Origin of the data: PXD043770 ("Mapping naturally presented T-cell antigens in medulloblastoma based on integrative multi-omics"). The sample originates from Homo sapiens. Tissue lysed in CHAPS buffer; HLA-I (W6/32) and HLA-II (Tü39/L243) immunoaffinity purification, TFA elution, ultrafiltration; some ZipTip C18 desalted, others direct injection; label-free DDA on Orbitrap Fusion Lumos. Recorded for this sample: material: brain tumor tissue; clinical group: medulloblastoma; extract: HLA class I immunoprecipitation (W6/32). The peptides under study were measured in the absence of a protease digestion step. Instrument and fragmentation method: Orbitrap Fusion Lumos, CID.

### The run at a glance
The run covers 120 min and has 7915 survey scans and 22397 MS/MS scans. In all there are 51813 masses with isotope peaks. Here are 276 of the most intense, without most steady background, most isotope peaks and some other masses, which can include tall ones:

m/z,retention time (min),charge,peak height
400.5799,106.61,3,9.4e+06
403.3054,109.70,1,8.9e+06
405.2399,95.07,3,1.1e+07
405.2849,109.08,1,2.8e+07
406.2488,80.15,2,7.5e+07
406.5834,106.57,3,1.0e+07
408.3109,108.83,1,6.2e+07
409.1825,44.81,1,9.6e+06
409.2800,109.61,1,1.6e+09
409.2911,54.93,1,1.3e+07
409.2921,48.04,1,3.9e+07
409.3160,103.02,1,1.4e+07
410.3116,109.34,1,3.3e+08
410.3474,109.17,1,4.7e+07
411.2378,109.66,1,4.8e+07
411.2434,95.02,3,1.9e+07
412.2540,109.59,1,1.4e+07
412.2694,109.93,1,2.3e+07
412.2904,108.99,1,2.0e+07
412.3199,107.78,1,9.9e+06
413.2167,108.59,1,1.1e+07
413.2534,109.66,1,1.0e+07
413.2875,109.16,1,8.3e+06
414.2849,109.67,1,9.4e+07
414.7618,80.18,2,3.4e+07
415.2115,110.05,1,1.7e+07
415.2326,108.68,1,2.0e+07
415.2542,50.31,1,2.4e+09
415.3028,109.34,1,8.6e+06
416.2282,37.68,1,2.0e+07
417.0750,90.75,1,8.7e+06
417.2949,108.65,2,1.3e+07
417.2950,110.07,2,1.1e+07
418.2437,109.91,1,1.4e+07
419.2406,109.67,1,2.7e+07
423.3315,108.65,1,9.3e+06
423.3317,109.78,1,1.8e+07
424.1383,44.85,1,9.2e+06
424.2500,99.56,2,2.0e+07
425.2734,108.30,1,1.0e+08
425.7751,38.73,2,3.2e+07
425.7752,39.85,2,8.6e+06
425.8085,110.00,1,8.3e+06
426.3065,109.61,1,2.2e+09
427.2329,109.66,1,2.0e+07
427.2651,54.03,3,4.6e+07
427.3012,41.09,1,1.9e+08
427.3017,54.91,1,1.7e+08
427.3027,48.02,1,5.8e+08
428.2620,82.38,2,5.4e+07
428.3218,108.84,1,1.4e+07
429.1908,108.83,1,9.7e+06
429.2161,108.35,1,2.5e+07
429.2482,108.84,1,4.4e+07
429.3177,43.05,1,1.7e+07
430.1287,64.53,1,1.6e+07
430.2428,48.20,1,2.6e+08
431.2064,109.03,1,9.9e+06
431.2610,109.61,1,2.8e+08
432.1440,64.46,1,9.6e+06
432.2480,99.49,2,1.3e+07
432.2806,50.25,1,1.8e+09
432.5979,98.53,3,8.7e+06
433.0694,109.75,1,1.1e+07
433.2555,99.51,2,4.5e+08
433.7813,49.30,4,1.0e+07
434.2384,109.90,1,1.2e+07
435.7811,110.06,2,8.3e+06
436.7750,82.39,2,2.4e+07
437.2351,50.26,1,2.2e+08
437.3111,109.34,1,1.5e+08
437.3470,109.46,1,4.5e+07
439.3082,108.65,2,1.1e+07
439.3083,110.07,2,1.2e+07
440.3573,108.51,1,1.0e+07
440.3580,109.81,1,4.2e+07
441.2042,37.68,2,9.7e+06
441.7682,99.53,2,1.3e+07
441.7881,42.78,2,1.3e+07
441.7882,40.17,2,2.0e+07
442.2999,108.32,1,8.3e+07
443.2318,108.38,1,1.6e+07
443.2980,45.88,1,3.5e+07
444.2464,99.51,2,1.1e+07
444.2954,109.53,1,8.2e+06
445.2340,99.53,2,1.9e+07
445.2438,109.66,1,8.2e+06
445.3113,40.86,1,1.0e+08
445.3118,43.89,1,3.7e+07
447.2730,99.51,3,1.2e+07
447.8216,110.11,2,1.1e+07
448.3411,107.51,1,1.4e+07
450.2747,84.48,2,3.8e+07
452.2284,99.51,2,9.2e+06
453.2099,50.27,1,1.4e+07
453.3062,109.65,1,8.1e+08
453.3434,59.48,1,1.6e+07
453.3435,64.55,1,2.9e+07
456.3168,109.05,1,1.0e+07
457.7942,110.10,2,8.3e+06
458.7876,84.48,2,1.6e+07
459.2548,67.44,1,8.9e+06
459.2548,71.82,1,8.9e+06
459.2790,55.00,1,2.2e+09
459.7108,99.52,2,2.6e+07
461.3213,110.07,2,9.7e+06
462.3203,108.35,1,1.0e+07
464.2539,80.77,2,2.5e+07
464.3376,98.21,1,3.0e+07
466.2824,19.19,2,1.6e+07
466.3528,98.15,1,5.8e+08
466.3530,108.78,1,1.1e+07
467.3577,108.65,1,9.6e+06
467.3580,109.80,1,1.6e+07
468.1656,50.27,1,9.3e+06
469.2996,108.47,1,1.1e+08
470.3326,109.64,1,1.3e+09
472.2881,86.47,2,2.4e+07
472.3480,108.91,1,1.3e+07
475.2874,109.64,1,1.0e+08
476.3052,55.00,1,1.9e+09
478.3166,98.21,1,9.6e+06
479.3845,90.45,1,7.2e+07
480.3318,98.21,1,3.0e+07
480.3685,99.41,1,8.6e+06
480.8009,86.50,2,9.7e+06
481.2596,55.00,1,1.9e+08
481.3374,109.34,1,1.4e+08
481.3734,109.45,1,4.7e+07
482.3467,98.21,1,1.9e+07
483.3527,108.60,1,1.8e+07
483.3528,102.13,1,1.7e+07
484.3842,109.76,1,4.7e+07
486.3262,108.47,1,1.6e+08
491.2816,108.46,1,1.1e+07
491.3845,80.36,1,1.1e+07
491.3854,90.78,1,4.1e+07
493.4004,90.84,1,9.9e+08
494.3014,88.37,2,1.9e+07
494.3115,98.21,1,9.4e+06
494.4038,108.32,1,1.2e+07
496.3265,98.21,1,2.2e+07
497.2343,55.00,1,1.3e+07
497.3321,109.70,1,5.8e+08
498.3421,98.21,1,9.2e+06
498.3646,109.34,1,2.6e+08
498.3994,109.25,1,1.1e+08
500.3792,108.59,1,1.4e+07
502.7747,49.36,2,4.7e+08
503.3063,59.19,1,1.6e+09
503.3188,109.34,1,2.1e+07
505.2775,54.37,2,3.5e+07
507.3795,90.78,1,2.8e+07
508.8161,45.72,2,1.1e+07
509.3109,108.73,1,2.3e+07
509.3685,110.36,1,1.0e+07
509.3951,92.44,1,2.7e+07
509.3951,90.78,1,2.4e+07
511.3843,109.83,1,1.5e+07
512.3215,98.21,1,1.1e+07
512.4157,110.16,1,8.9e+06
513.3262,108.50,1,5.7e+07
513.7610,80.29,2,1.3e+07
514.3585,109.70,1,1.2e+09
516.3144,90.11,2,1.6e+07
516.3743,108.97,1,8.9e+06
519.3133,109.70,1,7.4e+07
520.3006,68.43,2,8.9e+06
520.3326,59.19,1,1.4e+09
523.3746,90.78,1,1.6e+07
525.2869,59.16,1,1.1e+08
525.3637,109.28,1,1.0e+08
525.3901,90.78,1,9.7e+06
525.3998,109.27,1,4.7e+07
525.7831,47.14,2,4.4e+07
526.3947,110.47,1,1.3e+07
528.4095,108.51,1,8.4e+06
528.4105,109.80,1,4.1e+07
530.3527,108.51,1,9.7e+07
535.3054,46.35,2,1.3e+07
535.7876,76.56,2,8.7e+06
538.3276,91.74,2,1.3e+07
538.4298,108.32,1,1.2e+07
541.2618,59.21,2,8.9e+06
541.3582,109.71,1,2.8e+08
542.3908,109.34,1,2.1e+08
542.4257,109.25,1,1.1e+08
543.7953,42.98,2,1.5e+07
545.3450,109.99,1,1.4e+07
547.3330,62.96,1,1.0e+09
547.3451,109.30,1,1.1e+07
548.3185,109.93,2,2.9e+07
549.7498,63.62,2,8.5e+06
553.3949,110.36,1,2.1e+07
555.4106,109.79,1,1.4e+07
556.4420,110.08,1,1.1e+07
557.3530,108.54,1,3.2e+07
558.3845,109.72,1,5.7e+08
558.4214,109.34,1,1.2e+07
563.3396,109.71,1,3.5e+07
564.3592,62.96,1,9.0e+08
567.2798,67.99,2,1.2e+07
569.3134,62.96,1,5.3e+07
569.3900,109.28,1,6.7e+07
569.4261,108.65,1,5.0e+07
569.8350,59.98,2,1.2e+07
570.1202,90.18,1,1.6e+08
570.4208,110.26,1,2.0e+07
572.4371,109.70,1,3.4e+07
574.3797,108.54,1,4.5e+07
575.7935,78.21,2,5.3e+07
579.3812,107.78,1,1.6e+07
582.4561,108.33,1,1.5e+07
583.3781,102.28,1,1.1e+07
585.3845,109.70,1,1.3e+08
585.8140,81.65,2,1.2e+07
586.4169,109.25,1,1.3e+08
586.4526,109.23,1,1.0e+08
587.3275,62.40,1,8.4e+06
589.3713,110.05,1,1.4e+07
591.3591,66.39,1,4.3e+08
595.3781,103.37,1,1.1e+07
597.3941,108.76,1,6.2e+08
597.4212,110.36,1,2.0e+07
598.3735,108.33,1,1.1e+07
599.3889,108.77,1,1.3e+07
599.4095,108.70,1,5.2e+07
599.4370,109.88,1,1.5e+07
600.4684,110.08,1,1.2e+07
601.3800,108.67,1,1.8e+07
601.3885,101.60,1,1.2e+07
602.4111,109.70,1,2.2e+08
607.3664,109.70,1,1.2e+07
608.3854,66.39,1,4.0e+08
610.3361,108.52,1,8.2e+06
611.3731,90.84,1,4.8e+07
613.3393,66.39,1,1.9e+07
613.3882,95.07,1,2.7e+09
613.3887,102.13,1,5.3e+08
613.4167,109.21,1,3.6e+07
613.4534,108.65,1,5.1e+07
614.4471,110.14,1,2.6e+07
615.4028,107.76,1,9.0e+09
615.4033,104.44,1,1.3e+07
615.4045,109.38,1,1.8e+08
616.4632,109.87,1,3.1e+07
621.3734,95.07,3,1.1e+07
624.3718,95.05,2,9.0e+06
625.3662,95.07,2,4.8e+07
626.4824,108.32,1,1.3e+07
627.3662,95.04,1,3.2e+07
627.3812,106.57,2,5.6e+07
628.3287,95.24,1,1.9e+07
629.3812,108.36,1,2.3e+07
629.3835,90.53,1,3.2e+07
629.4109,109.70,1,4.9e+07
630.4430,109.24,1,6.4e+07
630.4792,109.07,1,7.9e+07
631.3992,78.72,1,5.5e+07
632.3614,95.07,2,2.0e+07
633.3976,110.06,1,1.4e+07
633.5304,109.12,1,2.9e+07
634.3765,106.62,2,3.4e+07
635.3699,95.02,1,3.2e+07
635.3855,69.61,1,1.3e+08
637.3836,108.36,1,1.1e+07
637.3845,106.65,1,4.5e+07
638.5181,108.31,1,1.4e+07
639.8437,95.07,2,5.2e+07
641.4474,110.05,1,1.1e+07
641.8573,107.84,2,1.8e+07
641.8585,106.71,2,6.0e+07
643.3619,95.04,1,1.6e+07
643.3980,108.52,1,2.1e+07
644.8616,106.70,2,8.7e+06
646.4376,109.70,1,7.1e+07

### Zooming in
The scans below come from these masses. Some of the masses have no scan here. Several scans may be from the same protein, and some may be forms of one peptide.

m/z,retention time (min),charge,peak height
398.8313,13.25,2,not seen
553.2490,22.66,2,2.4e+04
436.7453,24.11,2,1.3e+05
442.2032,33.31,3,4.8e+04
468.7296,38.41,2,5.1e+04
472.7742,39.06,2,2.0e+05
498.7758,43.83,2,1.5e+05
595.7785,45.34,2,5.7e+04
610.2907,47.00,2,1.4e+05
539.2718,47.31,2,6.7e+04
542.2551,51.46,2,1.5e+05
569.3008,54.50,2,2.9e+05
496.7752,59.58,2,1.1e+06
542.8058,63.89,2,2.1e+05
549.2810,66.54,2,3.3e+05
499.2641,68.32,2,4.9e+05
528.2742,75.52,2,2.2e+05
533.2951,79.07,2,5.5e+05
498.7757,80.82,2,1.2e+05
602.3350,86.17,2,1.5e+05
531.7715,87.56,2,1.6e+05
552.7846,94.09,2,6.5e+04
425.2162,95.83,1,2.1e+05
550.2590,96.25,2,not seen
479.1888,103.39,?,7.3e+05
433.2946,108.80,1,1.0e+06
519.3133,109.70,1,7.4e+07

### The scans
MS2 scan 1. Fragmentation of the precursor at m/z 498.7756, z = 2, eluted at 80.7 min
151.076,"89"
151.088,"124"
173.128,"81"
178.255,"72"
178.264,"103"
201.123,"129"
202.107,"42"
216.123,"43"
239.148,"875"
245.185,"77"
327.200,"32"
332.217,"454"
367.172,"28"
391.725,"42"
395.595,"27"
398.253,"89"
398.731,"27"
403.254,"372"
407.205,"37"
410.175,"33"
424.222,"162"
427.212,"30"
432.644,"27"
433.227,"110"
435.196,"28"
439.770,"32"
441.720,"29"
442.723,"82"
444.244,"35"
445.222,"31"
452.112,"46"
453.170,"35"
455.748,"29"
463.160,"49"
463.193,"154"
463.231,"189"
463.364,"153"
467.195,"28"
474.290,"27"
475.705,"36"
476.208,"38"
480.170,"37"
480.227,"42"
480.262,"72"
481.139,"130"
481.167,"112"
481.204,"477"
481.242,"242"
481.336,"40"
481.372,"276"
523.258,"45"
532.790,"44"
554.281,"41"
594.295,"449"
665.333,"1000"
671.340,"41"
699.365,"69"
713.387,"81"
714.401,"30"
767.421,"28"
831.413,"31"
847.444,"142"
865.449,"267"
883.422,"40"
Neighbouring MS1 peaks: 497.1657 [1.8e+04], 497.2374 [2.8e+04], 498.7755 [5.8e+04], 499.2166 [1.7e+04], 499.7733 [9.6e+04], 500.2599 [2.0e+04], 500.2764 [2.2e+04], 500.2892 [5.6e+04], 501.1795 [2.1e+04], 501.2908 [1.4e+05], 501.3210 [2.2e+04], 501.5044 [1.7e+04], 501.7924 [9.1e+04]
Best candidate: VYM(+15.99)LAASLL
Confidence: firm
What each peak is:
mz,ion
245.185,y2
332.217,y3
403.254,y4
410.175,b3
474.290,y5
523.258,b4
594.295,b5
665.333,b6
847.444,b8-H2O
865.449,b8

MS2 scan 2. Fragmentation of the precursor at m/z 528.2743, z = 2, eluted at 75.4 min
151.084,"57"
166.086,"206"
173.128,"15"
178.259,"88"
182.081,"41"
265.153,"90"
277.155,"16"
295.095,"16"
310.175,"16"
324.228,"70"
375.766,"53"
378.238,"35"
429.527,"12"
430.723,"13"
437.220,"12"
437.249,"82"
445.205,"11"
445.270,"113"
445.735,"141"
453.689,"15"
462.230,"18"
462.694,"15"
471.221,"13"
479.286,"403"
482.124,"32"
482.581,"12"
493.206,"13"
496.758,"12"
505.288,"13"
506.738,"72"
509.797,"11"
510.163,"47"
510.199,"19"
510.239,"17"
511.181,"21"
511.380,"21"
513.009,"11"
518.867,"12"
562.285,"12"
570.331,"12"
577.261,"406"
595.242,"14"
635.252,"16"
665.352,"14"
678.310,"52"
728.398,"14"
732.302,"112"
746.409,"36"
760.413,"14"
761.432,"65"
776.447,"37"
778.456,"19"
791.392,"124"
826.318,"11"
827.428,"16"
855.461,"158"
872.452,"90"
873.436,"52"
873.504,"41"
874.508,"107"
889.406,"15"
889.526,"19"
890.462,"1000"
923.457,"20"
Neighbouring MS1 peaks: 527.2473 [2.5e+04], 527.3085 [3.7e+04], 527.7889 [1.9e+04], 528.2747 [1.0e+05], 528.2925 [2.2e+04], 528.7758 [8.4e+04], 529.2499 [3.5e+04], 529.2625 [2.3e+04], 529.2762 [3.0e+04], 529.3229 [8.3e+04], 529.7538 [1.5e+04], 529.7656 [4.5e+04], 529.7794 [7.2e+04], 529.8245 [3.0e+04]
Best candidate: IYNGETLVF
Confidence: firm
What each peak is:
mz,ion
166.086,y1
265.153,y2
277.155,b2
378.238,y3
479.286,y4
577.261,b5
665.352,y6
678.310,b6
791.392,b7
872.452,b8-H2O
873.436,b8-NH3
890.462,b8

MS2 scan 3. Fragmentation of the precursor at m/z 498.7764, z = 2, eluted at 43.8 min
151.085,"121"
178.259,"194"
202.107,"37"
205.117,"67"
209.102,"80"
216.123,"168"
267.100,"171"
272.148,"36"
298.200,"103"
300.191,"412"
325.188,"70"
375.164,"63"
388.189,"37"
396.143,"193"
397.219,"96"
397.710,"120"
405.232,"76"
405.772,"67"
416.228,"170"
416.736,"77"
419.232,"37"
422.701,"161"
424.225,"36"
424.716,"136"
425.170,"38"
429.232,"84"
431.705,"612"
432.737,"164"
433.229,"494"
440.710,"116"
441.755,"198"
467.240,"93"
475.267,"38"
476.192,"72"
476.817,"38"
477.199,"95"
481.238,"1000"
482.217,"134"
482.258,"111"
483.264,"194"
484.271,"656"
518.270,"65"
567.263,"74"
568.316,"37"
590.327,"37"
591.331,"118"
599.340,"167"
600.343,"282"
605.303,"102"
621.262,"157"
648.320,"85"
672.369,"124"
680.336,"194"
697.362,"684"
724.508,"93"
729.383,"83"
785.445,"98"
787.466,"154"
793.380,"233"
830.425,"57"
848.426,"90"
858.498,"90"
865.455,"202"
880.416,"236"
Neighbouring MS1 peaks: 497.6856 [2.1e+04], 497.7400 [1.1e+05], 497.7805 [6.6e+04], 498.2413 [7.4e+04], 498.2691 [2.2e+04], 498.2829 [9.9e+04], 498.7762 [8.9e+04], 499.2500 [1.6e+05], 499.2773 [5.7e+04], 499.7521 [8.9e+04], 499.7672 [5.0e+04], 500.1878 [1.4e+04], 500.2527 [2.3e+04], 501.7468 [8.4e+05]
Best candidate: NPLRSEPAL
Confidence: firm
What each peak is:
mz,ion
300.191,y3
325.188,b3
397.710,b7 2+
424.225,b8-H2O 2+
424.716,b8-NH3 2+
429.232,y4
433.229,b8 2+
441.755,y8 2+
568.316,b5
672.369,y6
680.336,b6-NH3
697.362,b6
785.445,y7
848.426,b8-NH3
865.455,b8

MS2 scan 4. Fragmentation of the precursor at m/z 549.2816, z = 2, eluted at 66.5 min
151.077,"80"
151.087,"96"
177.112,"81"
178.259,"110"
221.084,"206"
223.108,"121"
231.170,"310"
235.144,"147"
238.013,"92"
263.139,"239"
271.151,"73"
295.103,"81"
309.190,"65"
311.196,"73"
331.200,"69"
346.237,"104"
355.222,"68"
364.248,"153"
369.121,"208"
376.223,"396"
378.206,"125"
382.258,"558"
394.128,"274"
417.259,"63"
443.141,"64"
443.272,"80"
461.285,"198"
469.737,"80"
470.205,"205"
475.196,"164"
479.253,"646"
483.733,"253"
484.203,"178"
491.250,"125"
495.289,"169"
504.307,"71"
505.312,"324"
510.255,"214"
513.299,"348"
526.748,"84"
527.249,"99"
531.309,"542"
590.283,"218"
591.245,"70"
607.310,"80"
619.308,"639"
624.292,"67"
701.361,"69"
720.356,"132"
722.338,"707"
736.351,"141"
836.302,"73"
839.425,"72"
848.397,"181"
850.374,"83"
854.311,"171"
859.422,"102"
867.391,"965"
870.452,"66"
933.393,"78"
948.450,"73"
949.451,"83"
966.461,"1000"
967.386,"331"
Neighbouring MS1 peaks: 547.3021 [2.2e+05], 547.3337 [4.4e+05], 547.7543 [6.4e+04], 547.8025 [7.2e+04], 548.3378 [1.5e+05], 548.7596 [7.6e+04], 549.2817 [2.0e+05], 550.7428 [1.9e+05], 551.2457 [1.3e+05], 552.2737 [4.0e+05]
Best candidate: VYIDQTM(+15.99)VL
Confidence: firm
What each peak is:
mz,ion
231.170,y2
235.144,a2
263.139,b2
376.223,b3
378.206,y3
479.253,y4
491.250,b4
590.283,y5-NH3
607.310,y5
619.308,b5
720.356,b6
722.338,y6
867.391,b7
948.450,b8-H2O
949.451,b8-H2O M+1
966.461,b8

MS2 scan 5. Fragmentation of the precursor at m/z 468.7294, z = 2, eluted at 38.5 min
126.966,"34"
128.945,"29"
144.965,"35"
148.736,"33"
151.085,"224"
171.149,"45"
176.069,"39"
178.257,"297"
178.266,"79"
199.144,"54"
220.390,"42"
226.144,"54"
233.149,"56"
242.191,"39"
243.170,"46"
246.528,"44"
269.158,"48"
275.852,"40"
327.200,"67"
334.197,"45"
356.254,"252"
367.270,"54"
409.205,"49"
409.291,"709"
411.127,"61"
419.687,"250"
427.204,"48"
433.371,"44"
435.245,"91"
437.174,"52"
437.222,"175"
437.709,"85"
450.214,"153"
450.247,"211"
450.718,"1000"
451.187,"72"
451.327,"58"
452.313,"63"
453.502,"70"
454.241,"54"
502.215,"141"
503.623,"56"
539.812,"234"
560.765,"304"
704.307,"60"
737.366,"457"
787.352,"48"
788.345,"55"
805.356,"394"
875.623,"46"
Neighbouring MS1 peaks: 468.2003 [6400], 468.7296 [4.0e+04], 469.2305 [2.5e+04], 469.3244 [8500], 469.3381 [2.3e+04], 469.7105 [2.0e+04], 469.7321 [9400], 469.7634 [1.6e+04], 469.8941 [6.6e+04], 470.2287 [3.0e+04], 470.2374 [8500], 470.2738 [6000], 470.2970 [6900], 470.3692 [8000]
Best candidate: PSSTETTTL
Confidence: good
What each peak is:
mz,ion
233.149,y2
334.197,y3
435.245,y4
502.215,b5
704.307,b7
787.352,b8-H2O
805.356,b8

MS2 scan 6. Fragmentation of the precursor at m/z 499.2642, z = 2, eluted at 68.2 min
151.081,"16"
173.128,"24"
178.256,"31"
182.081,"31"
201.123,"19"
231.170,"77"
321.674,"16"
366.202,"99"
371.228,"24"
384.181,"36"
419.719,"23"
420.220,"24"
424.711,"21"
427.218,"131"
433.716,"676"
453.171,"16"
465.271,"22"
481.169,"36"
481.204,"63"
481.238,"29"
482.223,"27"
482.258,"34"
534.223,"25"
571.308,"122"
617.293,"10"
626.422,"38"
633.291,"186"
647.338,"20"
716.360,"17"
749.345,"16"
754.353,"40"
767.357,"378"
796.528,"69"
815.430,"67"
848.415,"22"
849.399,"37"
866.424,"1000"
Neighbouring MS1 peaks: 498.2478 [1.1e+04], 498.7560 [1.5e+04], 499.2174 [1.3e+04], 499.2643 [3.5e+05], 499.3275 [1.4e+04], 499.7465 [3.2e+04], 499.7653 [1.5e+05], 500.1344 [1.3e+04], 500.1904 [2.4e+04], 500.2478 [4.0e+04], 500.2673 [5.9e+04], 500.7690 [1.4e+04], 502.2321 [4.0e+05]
Best candidate: TPDLPDQVL
Confidence: good
What each peak is:
mz,ion
231.170,y2
427.218,b4
571.308,y5
749.345,b7-H2O
767.357,b7
848.415,b8-H2O
849.399,b8-NH3
866.424,b8

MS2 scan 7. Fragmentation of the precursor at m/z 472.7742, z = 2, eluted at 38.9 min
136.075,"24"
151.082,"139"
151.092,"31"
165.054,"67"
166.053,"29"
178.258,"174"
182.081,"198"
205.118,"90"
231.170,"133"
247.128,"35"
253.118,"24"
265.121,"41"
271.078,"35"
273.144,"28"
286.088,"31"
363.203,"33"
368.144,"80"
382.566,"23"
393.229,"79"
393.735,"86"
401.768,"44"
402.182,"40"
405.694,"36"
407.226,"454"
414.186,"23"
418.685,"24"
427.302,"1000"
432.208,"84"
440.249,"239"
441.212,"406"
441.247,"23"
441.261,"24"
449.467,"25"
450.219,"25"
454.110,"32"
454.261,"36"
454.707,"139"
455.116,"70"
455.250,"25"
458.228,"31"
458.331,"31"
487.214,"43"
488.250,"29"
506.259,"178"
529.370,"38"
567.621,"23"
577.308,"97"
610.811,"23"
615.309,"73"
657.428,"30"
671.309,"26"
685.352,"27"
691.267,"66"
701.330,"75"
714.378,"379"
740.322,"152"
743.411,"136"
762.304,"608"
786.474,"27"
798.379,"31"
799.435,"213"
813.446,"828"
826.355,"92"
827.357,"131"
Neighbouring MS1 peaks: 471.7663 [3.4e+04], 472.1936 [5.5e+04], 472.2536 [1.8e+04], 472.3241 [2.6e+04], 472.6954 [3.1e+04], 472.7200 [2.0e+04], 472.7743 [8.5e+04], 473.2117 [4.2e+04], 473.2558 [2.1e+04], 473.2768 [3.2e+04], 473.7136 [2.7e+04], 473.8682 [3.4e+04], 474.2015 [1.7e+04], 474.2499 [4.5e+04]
Best candidate: SAEQAKVVL
Confidence: firm
What each peak is:
mz,ion
231.170,y2
393.735,y7 2+
407.226,b8 2+
458.331,y4
487.214,b5
529.370,y5
615.309,b6
657.428,y6
714.378,b7
786.474,y7
813.446,b8

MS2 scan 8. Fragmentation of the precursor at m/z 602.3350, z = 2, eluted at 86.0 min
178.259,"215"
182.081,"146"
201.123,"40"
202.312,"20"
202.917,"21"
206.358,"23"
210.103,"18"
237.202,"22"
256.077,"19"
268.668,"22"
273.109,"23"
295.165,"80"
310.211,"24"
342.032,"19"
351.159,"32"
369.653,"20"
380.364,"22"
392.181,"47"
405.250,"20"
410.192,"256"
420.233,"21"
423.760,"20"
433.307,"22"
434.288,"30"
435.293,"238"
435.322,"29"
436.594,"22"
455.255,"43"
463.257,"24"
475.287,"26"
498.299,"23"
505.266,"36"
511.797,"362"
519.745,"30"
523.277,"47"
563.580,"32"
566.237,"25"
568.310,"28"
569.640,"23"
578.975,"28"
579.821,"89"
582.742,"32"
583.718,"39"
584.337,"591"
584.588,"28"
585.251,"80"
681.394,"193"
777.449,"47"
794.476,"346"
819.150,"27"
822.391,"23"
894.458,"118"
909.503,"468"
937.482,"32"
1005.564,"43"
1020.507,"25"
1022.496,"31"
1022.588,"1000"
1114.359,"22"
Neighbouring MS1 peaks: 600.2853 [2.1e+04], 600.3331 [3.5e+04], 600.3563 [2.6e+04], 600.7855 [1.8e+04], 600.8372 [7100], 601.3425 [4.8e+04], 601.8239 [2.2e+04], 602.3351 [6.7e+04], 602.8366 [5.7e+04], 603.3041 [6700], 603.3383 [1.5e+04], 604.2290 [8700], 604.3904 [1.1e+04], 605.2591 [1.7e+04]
Best candidate: LPVSGNLIDLY
Confidence: good
Close rivals: AKVPLGDLDLY, speculative
More than one peptide fits the precursor and some of the fragments.
What each peak is for the leading candidate:
mz,ion
182.081,y1
295.165,y2
310.211,b3
392.181,y3-H2O
410.192,y3
505.266,y4-H2O
523.277,y4
568.310,b6
681.394,b7
777.449,b8-NH3
794.476,b8
894.458,y8
909.503,b9
1005.564,b10-NH3
1022.588,b10

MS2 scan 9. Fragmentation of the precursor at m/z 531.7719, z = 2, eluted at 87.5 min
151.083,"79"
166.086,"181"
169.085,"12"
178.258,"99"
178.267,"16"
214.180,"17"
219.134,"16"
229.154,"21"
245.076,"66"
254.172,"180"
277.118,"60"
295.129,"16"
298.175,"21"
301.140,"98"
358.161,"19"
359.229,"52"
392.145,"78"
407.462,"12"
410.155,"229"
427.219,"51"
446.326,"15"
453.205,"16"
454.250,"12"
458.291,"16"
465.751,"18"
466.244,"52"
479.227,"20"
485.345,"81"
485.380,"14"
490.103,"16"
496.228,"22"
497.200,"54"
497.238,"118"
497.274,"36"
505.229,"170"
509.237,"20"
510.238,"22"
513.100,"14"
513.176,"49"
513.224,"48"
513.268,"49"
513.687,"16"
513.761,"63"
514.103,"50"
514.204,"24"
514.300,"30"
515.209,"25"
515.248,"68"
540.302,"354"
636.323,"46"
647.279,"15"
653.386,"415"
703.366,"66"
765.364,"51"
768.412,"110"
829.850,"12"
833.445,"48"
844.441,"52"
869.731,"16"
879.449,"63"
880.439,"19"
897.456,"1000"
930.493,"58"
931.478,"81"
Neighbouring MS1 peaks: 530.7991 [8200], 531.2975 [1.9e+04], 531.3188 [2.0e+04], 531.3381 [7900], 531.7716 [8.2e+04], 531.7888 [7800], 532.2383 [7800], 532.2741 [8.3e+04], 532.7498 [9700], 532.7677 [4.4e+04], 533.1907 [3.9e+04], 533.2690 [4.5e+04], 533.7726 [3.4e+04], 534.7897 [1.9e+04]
Best candidate: SPIEIIDEF
Confidence: firm
What each peak is:
mz,ion
166.086,y1
245.076,internal DE
277.118,y2-H2O
295.129,y2
298.175,b3
358.161,internal IDE
392.145,y3-H2O
410.155,y3
427.219,b4
505.229,y4-H2O
540.302,b5
636.323,y5
653.386,b6
765.364,y6
768.412,b7
879.449,b8-H2O
897.456,b8

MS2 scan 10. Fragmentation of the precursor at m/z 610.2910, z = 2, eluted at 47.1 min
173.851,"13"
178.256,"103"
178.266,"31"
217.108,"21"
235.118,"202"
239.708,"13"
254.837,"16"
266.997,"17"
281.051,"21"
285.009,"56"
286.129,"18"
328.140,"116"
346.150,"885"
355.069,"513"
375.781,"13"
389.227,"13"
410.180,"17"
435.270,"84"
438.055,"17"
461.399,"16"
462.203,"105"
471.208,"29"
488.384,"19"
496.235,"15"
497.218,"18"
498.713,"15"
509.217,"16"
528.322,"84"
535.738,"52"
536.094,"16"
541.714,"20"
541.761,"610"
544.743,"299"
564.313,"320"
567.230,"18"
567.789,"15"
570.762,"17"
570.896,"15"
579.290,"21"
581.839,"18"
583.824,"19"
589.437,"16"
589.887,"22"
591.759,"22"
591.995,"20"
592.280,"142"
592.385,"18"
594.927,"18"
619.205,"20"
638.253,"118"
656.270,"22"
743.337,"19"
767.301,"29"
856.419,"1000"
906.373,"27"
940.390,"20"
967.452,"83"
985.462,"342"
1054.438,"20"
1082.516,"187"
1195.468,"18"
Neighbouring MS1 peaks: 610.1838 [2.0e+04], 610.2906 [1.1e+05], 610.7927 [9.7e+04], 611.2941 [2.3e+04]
Best candidate: HPEYEERFL
Confidence: firm
What each peak is:
mz,ion
217.108,b2-H2O
235.118,b2
346.150,b3-H2O
435.270,y3
462.203,b7-H2O 2+
471.208,b7 2+
509.217,b4-H2O
535.738,b8-H2O 2+
541.761,y8 2+
544.743,b8 2+
564.313,y4
638.253,b5-H2O
656.270,b5
767.301,b6-H2O
856.419,y6
967.452,y7-H2O
985.462,y7
1082.516,y8

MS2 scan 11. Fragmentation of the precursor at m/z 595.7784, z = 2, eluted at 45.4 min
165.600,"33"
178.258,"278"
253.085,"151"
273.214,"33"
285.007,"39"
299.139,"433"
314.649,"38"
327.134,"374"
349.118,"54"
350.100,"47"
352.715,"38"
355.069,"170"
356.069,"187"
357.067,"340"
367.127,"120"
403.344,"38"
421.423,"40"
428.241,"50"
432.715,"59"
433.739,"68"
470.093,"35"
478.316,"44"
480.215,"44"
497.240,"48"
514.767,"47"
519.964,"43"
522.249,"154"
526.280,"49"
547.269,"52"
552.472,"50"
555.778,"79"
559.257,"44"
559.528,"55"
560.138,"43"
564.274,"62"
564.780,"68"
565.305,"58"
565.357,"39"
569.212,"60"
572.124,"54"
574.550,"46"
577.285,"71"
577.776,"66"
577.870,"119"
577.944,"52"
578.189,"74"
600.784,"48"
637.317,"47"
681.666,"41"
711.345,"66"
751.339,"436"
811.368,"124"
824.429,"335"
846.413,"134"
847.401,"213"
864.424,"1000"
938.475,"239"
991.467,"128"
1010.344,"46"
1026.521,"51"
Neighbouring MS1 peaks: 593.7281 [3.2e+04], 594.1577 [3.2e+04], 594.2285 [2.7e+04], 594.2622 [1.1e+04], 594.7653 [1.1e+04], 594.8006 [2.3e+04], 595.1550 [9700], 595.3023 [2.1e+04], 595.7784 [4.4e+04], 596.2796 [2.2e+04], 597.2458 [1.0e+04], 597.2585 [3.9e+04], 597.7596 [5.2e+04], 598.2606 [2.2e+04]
Best candidate: YYIDRINSM(+15.99)
Confidence: firm
What each peak is:
mz,ion
253.085,y2
299.139,a2
327.134,b2
349.118,y3-H2O
350.100,y3-NH3
367.127,y3
432.715,y7 2+
480.215,y4
711.345,b5
751.339,y6
824.429,b6
846.413,y7-H2O
847.401,y7-NH3
864.424,y7
938.475,b7

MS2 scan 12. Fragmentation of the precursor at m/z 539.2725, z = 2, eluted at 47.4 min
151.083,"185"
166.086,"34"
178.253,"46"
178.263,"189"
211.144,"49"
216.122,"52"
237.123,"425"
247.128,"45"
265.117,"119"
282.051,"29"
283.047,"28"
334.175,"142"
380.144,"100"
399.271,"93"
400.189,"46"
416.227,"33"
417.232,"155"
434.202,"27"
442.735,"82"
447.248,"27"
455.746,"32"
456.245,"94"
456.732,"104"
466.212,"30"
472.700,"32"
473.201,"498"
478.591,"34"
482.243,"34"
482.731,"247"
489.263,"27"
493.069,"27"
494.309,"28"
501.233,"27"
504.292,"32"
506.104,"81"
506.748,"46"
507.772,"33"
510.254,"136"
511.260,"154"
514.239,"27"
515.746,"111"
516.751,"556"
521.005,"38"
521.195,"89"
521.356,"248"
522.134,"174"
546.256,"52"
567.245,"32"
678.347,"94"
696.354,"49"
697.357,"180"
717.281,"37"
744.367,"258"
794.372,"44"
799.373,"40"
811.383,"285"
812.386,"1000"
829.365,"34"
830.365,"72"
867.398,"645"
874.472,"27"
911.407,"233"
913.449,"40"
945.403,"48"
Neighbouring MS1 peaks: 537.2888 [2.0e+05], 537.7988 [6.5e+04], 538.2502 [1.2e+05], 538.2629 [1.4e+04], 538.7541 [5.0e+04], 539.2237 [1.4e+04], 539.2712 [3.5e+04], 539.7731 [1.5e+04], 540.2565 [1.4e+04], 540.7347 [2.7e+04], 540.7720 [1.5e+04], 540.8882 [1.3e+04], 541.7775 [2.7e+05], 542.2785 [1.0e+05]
Best candidate: LPPSHPDPAF
Confidence: firm
What each peak is:
mz,ion
166.086,y1
211.144,b2
237.123,y2
334.175,y3
434.202,y8 2+
456.732,b9 2+
482.731,y9 2+
546.256,y5
744.367,b7
867.398,y8
Likely also present: TYDSVTDKF, 2+, precursor 538.25. Ions: b2 265.117, b3 380.144, y4 510.254, y6 696.354, y7 811.383

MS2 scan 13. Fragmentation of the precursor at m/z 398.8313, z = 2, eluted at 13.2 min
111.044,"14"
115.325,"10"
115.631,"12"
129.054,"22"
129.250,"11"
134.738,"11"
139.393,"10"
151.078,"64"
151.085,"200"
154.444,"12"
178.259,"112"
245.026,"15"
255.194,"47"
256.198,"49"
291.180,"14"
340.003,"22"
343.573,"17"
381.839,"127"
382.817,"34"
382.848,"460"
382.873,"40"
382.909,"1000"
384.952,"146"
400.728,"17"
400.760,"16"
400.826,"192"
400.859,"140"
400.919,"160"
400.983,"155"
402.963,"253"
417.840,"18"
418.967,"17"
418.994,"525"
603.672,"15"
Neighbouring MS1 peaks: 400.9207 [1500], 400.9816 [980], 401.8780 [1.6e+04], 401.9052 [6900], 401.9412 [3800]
Best candidate: unknown

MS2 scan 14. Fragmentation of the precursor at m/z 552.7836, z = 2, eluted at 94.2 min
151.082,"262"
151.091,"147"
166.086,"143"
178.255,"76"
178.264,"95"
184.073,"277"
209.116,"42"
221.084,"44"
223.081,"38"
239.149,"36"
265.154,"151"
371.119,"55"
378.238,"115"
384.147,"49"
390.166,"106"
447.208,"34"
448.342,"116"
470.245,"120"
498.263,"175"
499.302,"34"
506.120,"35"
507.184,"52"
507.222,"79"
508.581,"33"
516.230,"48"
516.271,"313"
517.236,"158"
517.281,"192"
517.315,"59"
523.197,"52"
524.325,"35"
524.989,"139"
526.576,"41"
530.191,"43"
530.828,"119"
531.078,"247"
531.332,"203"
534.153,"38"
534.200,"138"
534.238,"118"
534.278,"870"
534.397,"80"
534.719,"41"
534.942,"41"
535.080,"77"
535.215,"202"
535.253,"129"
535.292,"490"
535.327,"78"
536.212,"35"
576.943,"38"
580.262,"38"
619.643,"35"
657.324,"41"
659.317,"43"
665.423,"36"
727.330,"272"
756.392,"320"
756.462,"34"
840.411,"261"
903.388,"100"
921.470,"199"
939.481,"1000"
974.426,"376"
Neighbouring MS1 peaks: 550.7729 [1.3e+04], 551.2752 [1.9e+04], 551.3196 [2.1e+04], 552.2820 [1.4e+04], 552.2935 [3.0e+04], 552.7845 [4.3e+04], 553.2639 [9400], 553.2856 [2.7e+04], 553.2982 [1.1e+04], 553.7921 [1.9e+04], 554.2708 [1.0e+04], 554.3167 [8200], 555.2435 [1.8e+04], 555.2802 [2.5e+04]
Best candidate: LYSTDFIVF
Confidence: firm
What each peak is:
mz,ion
166.086,y1
265.154,y2
378.238,y3
580.262,b5
727.330,b6
840.411,b7
921.470,b8-H2O
939.481,b8

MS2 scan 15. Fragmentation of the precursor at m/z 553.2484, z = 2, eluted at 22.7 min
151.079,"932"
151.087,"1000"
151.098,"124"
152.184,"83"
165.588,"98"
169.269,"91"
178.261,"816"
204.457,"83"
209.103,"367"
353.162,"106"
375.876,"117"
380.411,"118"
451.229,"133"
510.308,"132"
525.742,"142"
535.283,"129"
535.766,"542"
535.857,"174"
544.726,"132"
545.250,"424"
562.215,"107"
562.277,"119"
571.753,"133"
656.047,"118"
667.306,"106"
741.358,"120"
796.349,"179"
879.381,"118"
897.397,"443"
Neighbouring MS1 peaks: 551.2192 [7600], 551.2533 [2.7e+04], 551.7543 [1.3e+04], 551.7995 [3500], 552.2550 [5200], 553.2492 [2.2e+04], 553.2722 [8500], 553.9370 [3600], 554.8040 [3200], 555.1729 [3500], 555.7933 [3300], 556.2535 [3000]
Best candidate: HATESEERF
Confidence: firm
What each peak is:
mz,ion
209.103,b2
451.229,y3
667.306,y5
796.349,y6
879.381,y7-H2O
897.397,y7

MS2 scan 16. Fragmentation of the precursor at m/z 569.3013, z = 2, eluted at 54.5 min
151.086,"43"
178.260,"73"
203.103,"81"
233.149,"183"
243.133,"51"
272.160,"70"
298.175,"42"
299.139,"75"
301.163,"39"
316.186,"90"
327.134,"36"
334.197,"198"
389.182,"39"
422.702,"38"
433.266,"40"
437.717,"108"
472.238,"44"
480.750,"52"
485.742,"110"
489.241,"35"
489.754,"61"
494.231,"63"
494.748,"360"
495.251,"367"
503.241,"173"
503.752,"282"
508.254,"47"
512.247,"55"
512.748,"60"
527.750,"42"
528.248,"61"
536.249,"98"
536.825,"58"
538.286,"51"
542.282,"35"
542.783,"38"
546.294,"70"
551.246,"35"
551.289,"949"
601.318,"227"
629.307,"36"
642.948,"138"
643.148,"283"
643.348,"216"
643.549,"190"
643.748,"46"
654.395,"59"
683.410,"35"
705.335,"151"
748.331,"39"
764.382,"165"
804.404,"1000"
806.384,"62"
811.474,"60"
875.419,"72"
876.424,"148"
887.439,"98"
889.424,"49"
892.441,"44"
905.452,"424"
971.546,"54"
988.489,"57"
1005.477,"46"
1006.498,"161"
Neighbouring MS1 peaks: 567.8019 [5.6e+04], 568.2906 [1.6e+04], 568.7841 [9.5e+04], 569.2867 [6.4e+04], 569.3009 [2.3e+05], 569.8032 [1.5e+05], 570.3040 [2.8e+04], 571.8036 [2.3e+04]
Best candidate: YYQHIVTTL
Confidence: firm
What each peak is:
mz,ion
233.149,y2
299.139,a2
316.186,y3-H2O
327.134,b2
334.197,y3
433.266,y4
494.748,b8-H2O 2+
495.251,b8-H2O 2+ M+1
503.752,b8 2+
683.410,y6
705.335,b5
804.404,b6
811.474,y7
887.439,b7-H2O
905.452,b7
988.489,b8-H2O
1006.498,b8
Likely also present: FPQYPDKEL, 2+, precursor 568.78. Ions: b4 536.249, y5 601.318, b6 748.331, y6 764.382, b7 876.424, y7 892.441

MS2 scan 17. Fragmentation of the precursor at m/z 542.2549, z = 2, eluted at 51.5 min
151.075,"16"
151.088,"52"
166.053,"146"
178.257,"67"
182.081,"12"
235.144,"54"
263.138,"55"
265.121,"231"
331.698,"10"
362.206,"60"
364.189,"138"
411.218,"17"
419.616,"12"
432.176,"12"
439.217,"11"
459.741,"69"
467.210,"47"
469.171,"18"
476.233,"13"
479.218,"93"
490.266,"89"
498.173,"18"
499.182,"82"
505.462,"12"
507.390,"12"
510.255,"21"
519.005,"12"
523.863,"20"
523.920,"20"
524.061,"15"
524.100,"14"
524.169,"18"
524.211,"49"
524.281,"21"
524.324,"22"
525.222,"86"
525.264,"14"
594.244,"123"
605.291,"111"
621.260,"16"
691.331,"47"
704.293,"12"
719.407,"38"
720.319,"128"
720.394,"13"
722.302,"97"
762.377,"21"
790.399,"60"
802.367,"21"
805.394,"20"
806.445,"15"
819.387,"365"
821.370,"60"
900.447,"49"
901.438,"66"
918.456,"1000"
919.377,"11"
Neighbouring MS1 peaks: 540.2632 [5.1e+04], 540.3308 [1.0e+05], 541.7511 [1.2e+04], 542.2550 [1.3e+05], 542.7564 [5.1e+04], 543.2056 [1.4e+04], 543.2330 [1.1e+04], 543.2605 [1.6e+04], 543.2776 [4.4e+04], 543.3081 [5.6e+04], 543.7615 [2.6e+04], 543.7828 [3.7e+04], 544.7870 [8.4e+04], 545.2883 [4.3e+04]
Best candidate: YVVQDDVVM(+15.99)
Confidence: firm
What each peak is:
mz,ion
166.053,y1
235.144,a2
263.138,b2
265.121,y2
362.206,b3
364.189,y3
479.218,y4
490.266,b4
510.255,precursor-CH4SO 2+
594.244,y5
605.291,b5
704.293,y6-H2O
720.319,b6
722.302,y6
802.367,b7-NH3
819.387,b7
821.370,y7
900.447,b8-H2O
918.456,b8

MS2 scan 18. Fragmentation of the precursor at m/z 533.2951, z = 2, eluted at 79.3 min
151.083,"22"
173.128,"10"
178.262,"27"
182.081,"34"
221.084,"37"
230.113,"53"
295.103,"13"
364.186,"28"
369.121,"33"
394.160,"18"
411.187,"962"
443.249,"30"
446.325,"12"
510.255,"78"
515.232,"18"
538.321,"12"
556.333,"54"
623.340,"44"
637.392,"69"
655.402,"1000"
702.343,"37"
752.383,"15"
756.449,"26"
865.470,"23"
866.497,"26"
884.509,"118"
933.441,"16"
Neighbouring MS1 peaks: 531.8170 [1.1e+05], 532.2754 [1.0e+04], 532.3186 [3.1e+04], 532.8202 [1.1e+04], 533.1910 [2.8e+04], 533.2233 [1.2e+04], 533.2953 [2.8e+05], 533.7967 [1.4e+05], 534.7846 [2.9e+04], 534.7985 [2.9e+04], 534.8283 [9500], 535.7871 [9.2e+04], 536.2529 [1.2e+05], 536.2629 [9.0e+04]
Best candidate: TVLELVTQY
Confidence: firm
What each peak is:
mz,ion
173.128,a2
182.081,y1
230.113,internal TQ
394.160,y3-NH3
411.187,y3
443.249,b4
510.255,y4
538.321,b5-H2O
556.333,b5
623.340,y5
637.392,b6-H2O
655.402,b6
752.383,y6
756.449,b7
865.470,y7
866.497,b8-H2O
884.509,b8

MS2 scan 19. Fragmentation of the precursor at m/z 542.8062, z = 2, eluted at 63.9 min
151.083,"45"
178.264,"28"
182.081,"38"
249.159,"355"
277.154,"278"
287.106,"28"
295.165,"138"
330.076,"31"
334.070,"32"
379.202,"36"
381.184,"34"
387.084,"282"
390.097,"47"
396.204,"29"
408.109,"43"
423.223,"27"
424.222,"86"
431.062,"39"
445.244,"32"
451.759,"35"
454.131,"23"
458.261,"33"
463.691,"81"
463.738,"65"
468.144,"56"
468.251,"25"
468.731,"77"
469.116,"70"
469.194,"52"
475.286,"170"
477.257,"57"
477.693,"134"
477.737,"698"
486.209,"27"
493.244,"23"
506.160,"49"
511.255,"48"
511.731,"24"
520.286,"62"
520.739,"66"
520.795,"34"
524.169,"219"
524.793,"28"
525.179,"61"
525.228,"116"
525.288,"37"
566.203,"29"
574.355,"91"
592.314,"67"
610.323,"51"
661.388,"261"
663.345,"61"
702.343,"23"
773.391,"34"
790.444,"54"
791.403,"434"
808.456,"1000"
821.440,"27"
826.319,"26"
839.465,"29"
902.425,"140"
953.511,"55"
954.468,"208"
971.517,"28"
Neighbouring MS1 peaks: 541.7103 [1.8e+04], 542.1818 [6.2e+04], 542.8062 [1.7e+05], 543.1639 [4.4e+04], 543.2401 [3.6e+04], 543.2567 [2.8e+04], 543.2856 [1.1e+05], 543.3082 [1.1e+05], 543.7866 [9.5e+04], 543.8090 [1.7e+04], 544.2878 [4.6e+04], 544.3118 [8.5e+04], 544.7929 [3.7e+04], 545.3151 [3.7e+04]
Best candidate: LYFSVKTNI
Confidence: firm
What each peak is:
mz,ion
249.159,a2
277.154,b2
424.222,b3
458.261,y4-NH3
468.251,b8-H2O 2+
475.286,y4
477.257,b8 2+
493.244,b4-H2O
511.255,b4
574.355,y5
592.314,b5-H2O
610.323,b5
661.388,y6
790.444,y7-H2O
808.456,y7
839.465,b7
953.511,b8
971.517,y8
Likely also present: HPVSLEQYL, 2+, precursor 543.29. Ions: y2 295.165, y3 423.223, b6 663.345, b7 791.403, b8 954.468

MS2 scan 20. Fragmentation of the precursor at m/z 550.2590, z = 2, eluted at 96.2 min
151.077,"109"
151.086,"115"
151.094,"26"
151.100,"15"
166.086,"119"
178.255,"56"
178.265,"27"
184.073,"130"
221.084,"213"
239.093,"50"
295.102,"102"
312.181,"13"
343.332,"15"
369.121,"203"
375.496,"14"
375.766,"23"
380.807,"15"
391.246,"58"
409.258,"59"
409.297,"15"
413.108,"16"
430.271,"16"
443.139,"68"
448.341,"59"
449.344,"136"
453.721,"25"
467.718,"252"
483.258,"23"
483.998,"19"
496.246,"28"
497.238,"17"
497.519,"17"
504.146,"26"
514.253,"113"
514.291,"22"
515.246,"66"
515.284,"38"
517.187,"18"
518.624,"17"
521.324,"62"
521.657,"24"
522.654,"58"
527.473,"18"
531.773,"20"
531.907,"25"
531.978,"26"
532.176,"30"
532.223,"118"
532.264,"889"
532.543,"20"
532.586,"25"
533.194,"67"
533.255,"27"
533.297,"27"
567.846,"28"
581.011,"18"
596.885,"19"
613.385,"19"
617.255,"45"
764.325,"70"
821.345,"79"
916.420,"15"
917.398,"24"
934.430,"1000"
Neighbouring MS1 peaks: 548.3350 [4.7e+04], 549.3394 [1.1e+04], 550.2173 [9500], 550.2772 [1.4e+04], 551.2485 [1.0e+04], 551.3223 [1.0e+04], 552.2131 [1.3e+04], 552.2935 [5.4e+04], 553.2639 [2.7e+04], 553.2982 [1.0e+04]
Best candidate: QPDEFFGIF
Confidence: good
What each peak is:
mz,ion
166.086,y1
483.258,y4
617.255,b5
764.325,b6
821.345,b7
916.420,b8-H2O
917.398,b8-NH3
934.430,b8

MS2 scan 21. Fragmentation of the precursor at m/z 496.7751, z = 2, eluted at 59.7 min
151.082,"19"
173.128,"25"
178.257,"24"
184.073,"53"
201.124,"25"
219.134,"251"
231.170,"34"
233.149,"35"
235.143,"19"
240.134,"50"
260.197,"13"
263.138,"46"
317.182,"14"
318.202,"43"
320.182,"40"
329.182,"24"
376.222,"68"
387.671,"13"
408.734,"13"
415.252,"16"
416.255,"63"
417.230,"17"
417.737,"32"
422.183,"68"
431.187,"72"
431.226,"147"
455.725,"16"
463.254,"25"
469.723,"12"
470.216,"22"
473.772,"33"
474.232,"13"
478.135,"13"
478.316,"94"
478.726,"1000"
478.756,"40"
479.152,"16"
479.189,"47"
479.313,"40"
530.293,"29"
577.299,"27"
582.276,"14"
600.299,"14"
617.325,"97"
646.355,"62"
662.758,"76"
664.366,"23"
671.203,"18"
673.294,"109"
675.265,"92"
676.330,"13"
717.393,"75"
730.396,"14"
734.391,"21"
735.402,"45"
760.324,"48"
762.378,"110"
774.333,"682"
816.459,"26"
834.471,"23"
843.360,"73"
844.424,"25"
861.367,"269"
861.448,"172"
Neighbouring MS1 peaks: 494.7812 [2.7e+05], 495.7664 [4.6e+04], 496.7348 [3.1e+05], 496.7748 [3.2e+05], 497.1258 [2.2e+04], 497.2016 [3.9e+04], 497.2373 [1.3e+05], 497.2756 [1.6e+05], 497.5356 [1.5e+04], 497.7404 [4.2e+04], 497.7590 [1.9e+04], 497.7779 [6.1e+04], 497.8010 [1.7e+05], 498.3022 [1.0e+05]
Best candidate: VYISNGQVL
Confidence: firm
What each peak is:
mz,ion
231.170,y2
235.143,a2
263.138,b2
376.222,b3
416.255,y4
463.254,b4
530.293,y5
577.299,b5
600.299,y6-NH3
617.325,y6
762.378,b7
844.424,b8-NH3
861.448,b8

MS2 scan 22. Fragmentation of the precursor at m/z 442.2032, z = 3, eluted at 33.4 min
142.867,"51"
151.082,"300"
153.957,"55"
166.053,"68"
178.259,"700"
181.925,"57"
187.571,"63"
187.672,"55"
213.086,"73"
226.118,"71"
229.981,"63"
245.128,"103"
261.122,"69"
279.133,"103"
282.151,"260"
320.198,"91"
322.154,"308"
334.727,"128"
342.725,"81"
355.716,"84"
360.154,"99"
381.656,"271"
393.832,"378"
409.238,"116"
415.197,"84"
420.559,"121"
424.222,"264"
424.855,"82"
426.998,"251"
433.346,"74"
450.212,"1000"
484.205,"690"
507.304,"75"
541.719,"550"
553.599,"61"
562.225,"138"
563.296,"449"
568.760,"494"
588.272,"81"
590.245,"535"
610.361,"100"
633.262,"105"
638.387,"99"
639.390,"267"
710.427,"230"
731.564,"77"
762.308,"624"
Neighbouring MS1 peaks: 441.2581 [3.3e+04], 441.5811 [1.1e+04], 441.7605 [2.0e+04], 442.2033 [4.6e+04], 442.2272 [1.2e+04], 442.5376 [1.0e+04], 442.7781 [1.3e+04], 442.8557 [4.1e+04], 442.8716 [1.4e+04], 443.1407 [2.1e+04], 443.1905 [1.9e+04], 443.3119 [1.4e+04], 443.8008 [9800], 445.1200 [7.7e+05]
Best candidate: HPDPDAELQRM(+15.99)
Confidence: firm
What each peak is:
mz,ion
166.053,y1
282.151,y4 2+
322.154,y2
381.656,b7 2+
450.212,y3
562.225,b5
563.296,y4
633.262,b6
762.308,b7

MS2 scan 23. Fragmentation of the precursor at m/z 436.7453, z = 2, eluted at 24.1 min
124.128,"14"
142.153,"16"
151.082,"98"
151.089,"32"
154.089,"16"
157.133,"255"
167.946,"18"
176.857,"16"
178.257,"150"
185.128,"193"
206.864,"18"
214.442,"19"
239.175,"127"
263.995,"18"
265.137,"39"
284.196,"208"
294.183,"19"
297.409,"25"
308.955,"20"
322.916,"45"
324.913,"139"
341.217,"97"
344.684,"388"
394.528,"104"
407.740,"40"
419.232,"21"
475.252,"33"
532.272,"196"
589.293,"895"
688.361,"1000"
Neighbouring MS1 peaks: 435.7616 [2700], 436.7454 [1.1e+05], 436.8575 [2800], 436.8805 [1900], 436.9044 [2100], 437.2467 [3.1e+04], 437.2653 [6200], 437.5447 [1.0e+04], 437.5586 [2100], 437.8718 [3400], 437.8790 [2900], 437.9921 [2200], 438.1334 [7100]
Best candidate: none found

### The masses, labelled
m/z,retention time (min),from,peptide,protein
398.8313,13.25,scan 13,unlabelled,-
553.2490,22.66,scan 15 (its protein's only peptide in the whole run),HATESEERF,EMILIN1 (rests on one peptide)
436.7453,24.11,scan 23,unlabelled,-
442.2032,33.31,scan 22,HPDPDAELQRM(+15.99),RBM25
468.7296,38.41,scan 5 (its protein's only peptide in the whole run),PSSTETTTL,MUC12 (rests on one peptide)
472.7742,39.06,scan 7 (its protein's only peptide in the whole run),SAEQAKVVL,C12orf57 (rests on one peptide)
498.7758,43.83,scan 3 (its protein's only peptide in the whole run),NPLRSEPAL,PTAR1 (rests on one peptide)
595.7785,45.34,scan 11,YYIDRINSM(+15.99),DAAM2
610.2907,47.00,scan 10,HPEYEERFL,OLFML2B
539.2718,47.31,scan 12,LPPSHPDPAF,SCAP
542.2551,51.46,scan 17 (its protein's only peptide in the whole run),YVVQDDVVM(+15.99),ABCG2 (rests on one peptide)
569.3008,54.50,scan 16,YYQHIVTTL,PCYOX1
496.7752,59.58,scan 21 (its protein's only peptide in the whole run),VYISNGQVL,SELENOK (rests on one peptide)
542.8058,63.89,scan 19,LYFSVKTNI,FCGR3A (or a close relative)
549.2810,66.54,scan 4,VYIDQTM(+15.99)VL,SCAP
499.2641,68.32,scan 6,TPDLPDQVL,RAPGEF2
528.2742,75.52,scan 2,IYNGETLVF,PCYOX1
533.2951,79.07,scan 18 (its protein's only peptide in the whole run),TVLELVTQY,OAS2 (or a close relative) (rests on one peptide)
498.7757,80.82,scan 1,VYM(+15.99)LAASLL,DEGS1
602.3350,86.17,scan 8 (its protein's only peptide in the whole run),LPVSGNLIDLY,MITF (rests on one peptide)
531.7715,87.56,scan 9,SPIEIIDEF,RTN4
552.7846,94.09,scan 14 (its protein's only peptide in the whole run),LYSTDFIVF,ZNF292 (rests on one peptide)
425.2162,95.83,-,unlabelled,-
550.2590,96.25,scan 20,QPDEFFGIF,DAAM2 (or a close relative)
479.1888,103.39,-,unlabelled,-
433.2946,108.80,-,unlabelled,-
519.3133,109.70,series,"probably a PEG-type polymer or detergent, one of a series with steps of C2H4O",-

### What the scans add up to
- Scans 2 and 16: 2 peptides of Prenylcysteine oxidase 1 (PCYOX1, Q9UHG3). These scans cover residues 120-128 and 339-347 of its 505 residues.
- Scans 4 and 12: 2 peptides of Sterol regulatory element-binding protein cleavage-activating protein (SCAP, Q12770). These scans cover residues 568-577 and 1125-1133 of its 1279 residues.
- Scans 11 and 20: 2 peptides of Disheveled-associated activator of morphogenesis 2 (DAAM2, Q86T65). These scans cover residues 101-109 and 953-961 of its 1068 residues. 1 of the peptides could also come from a close relative.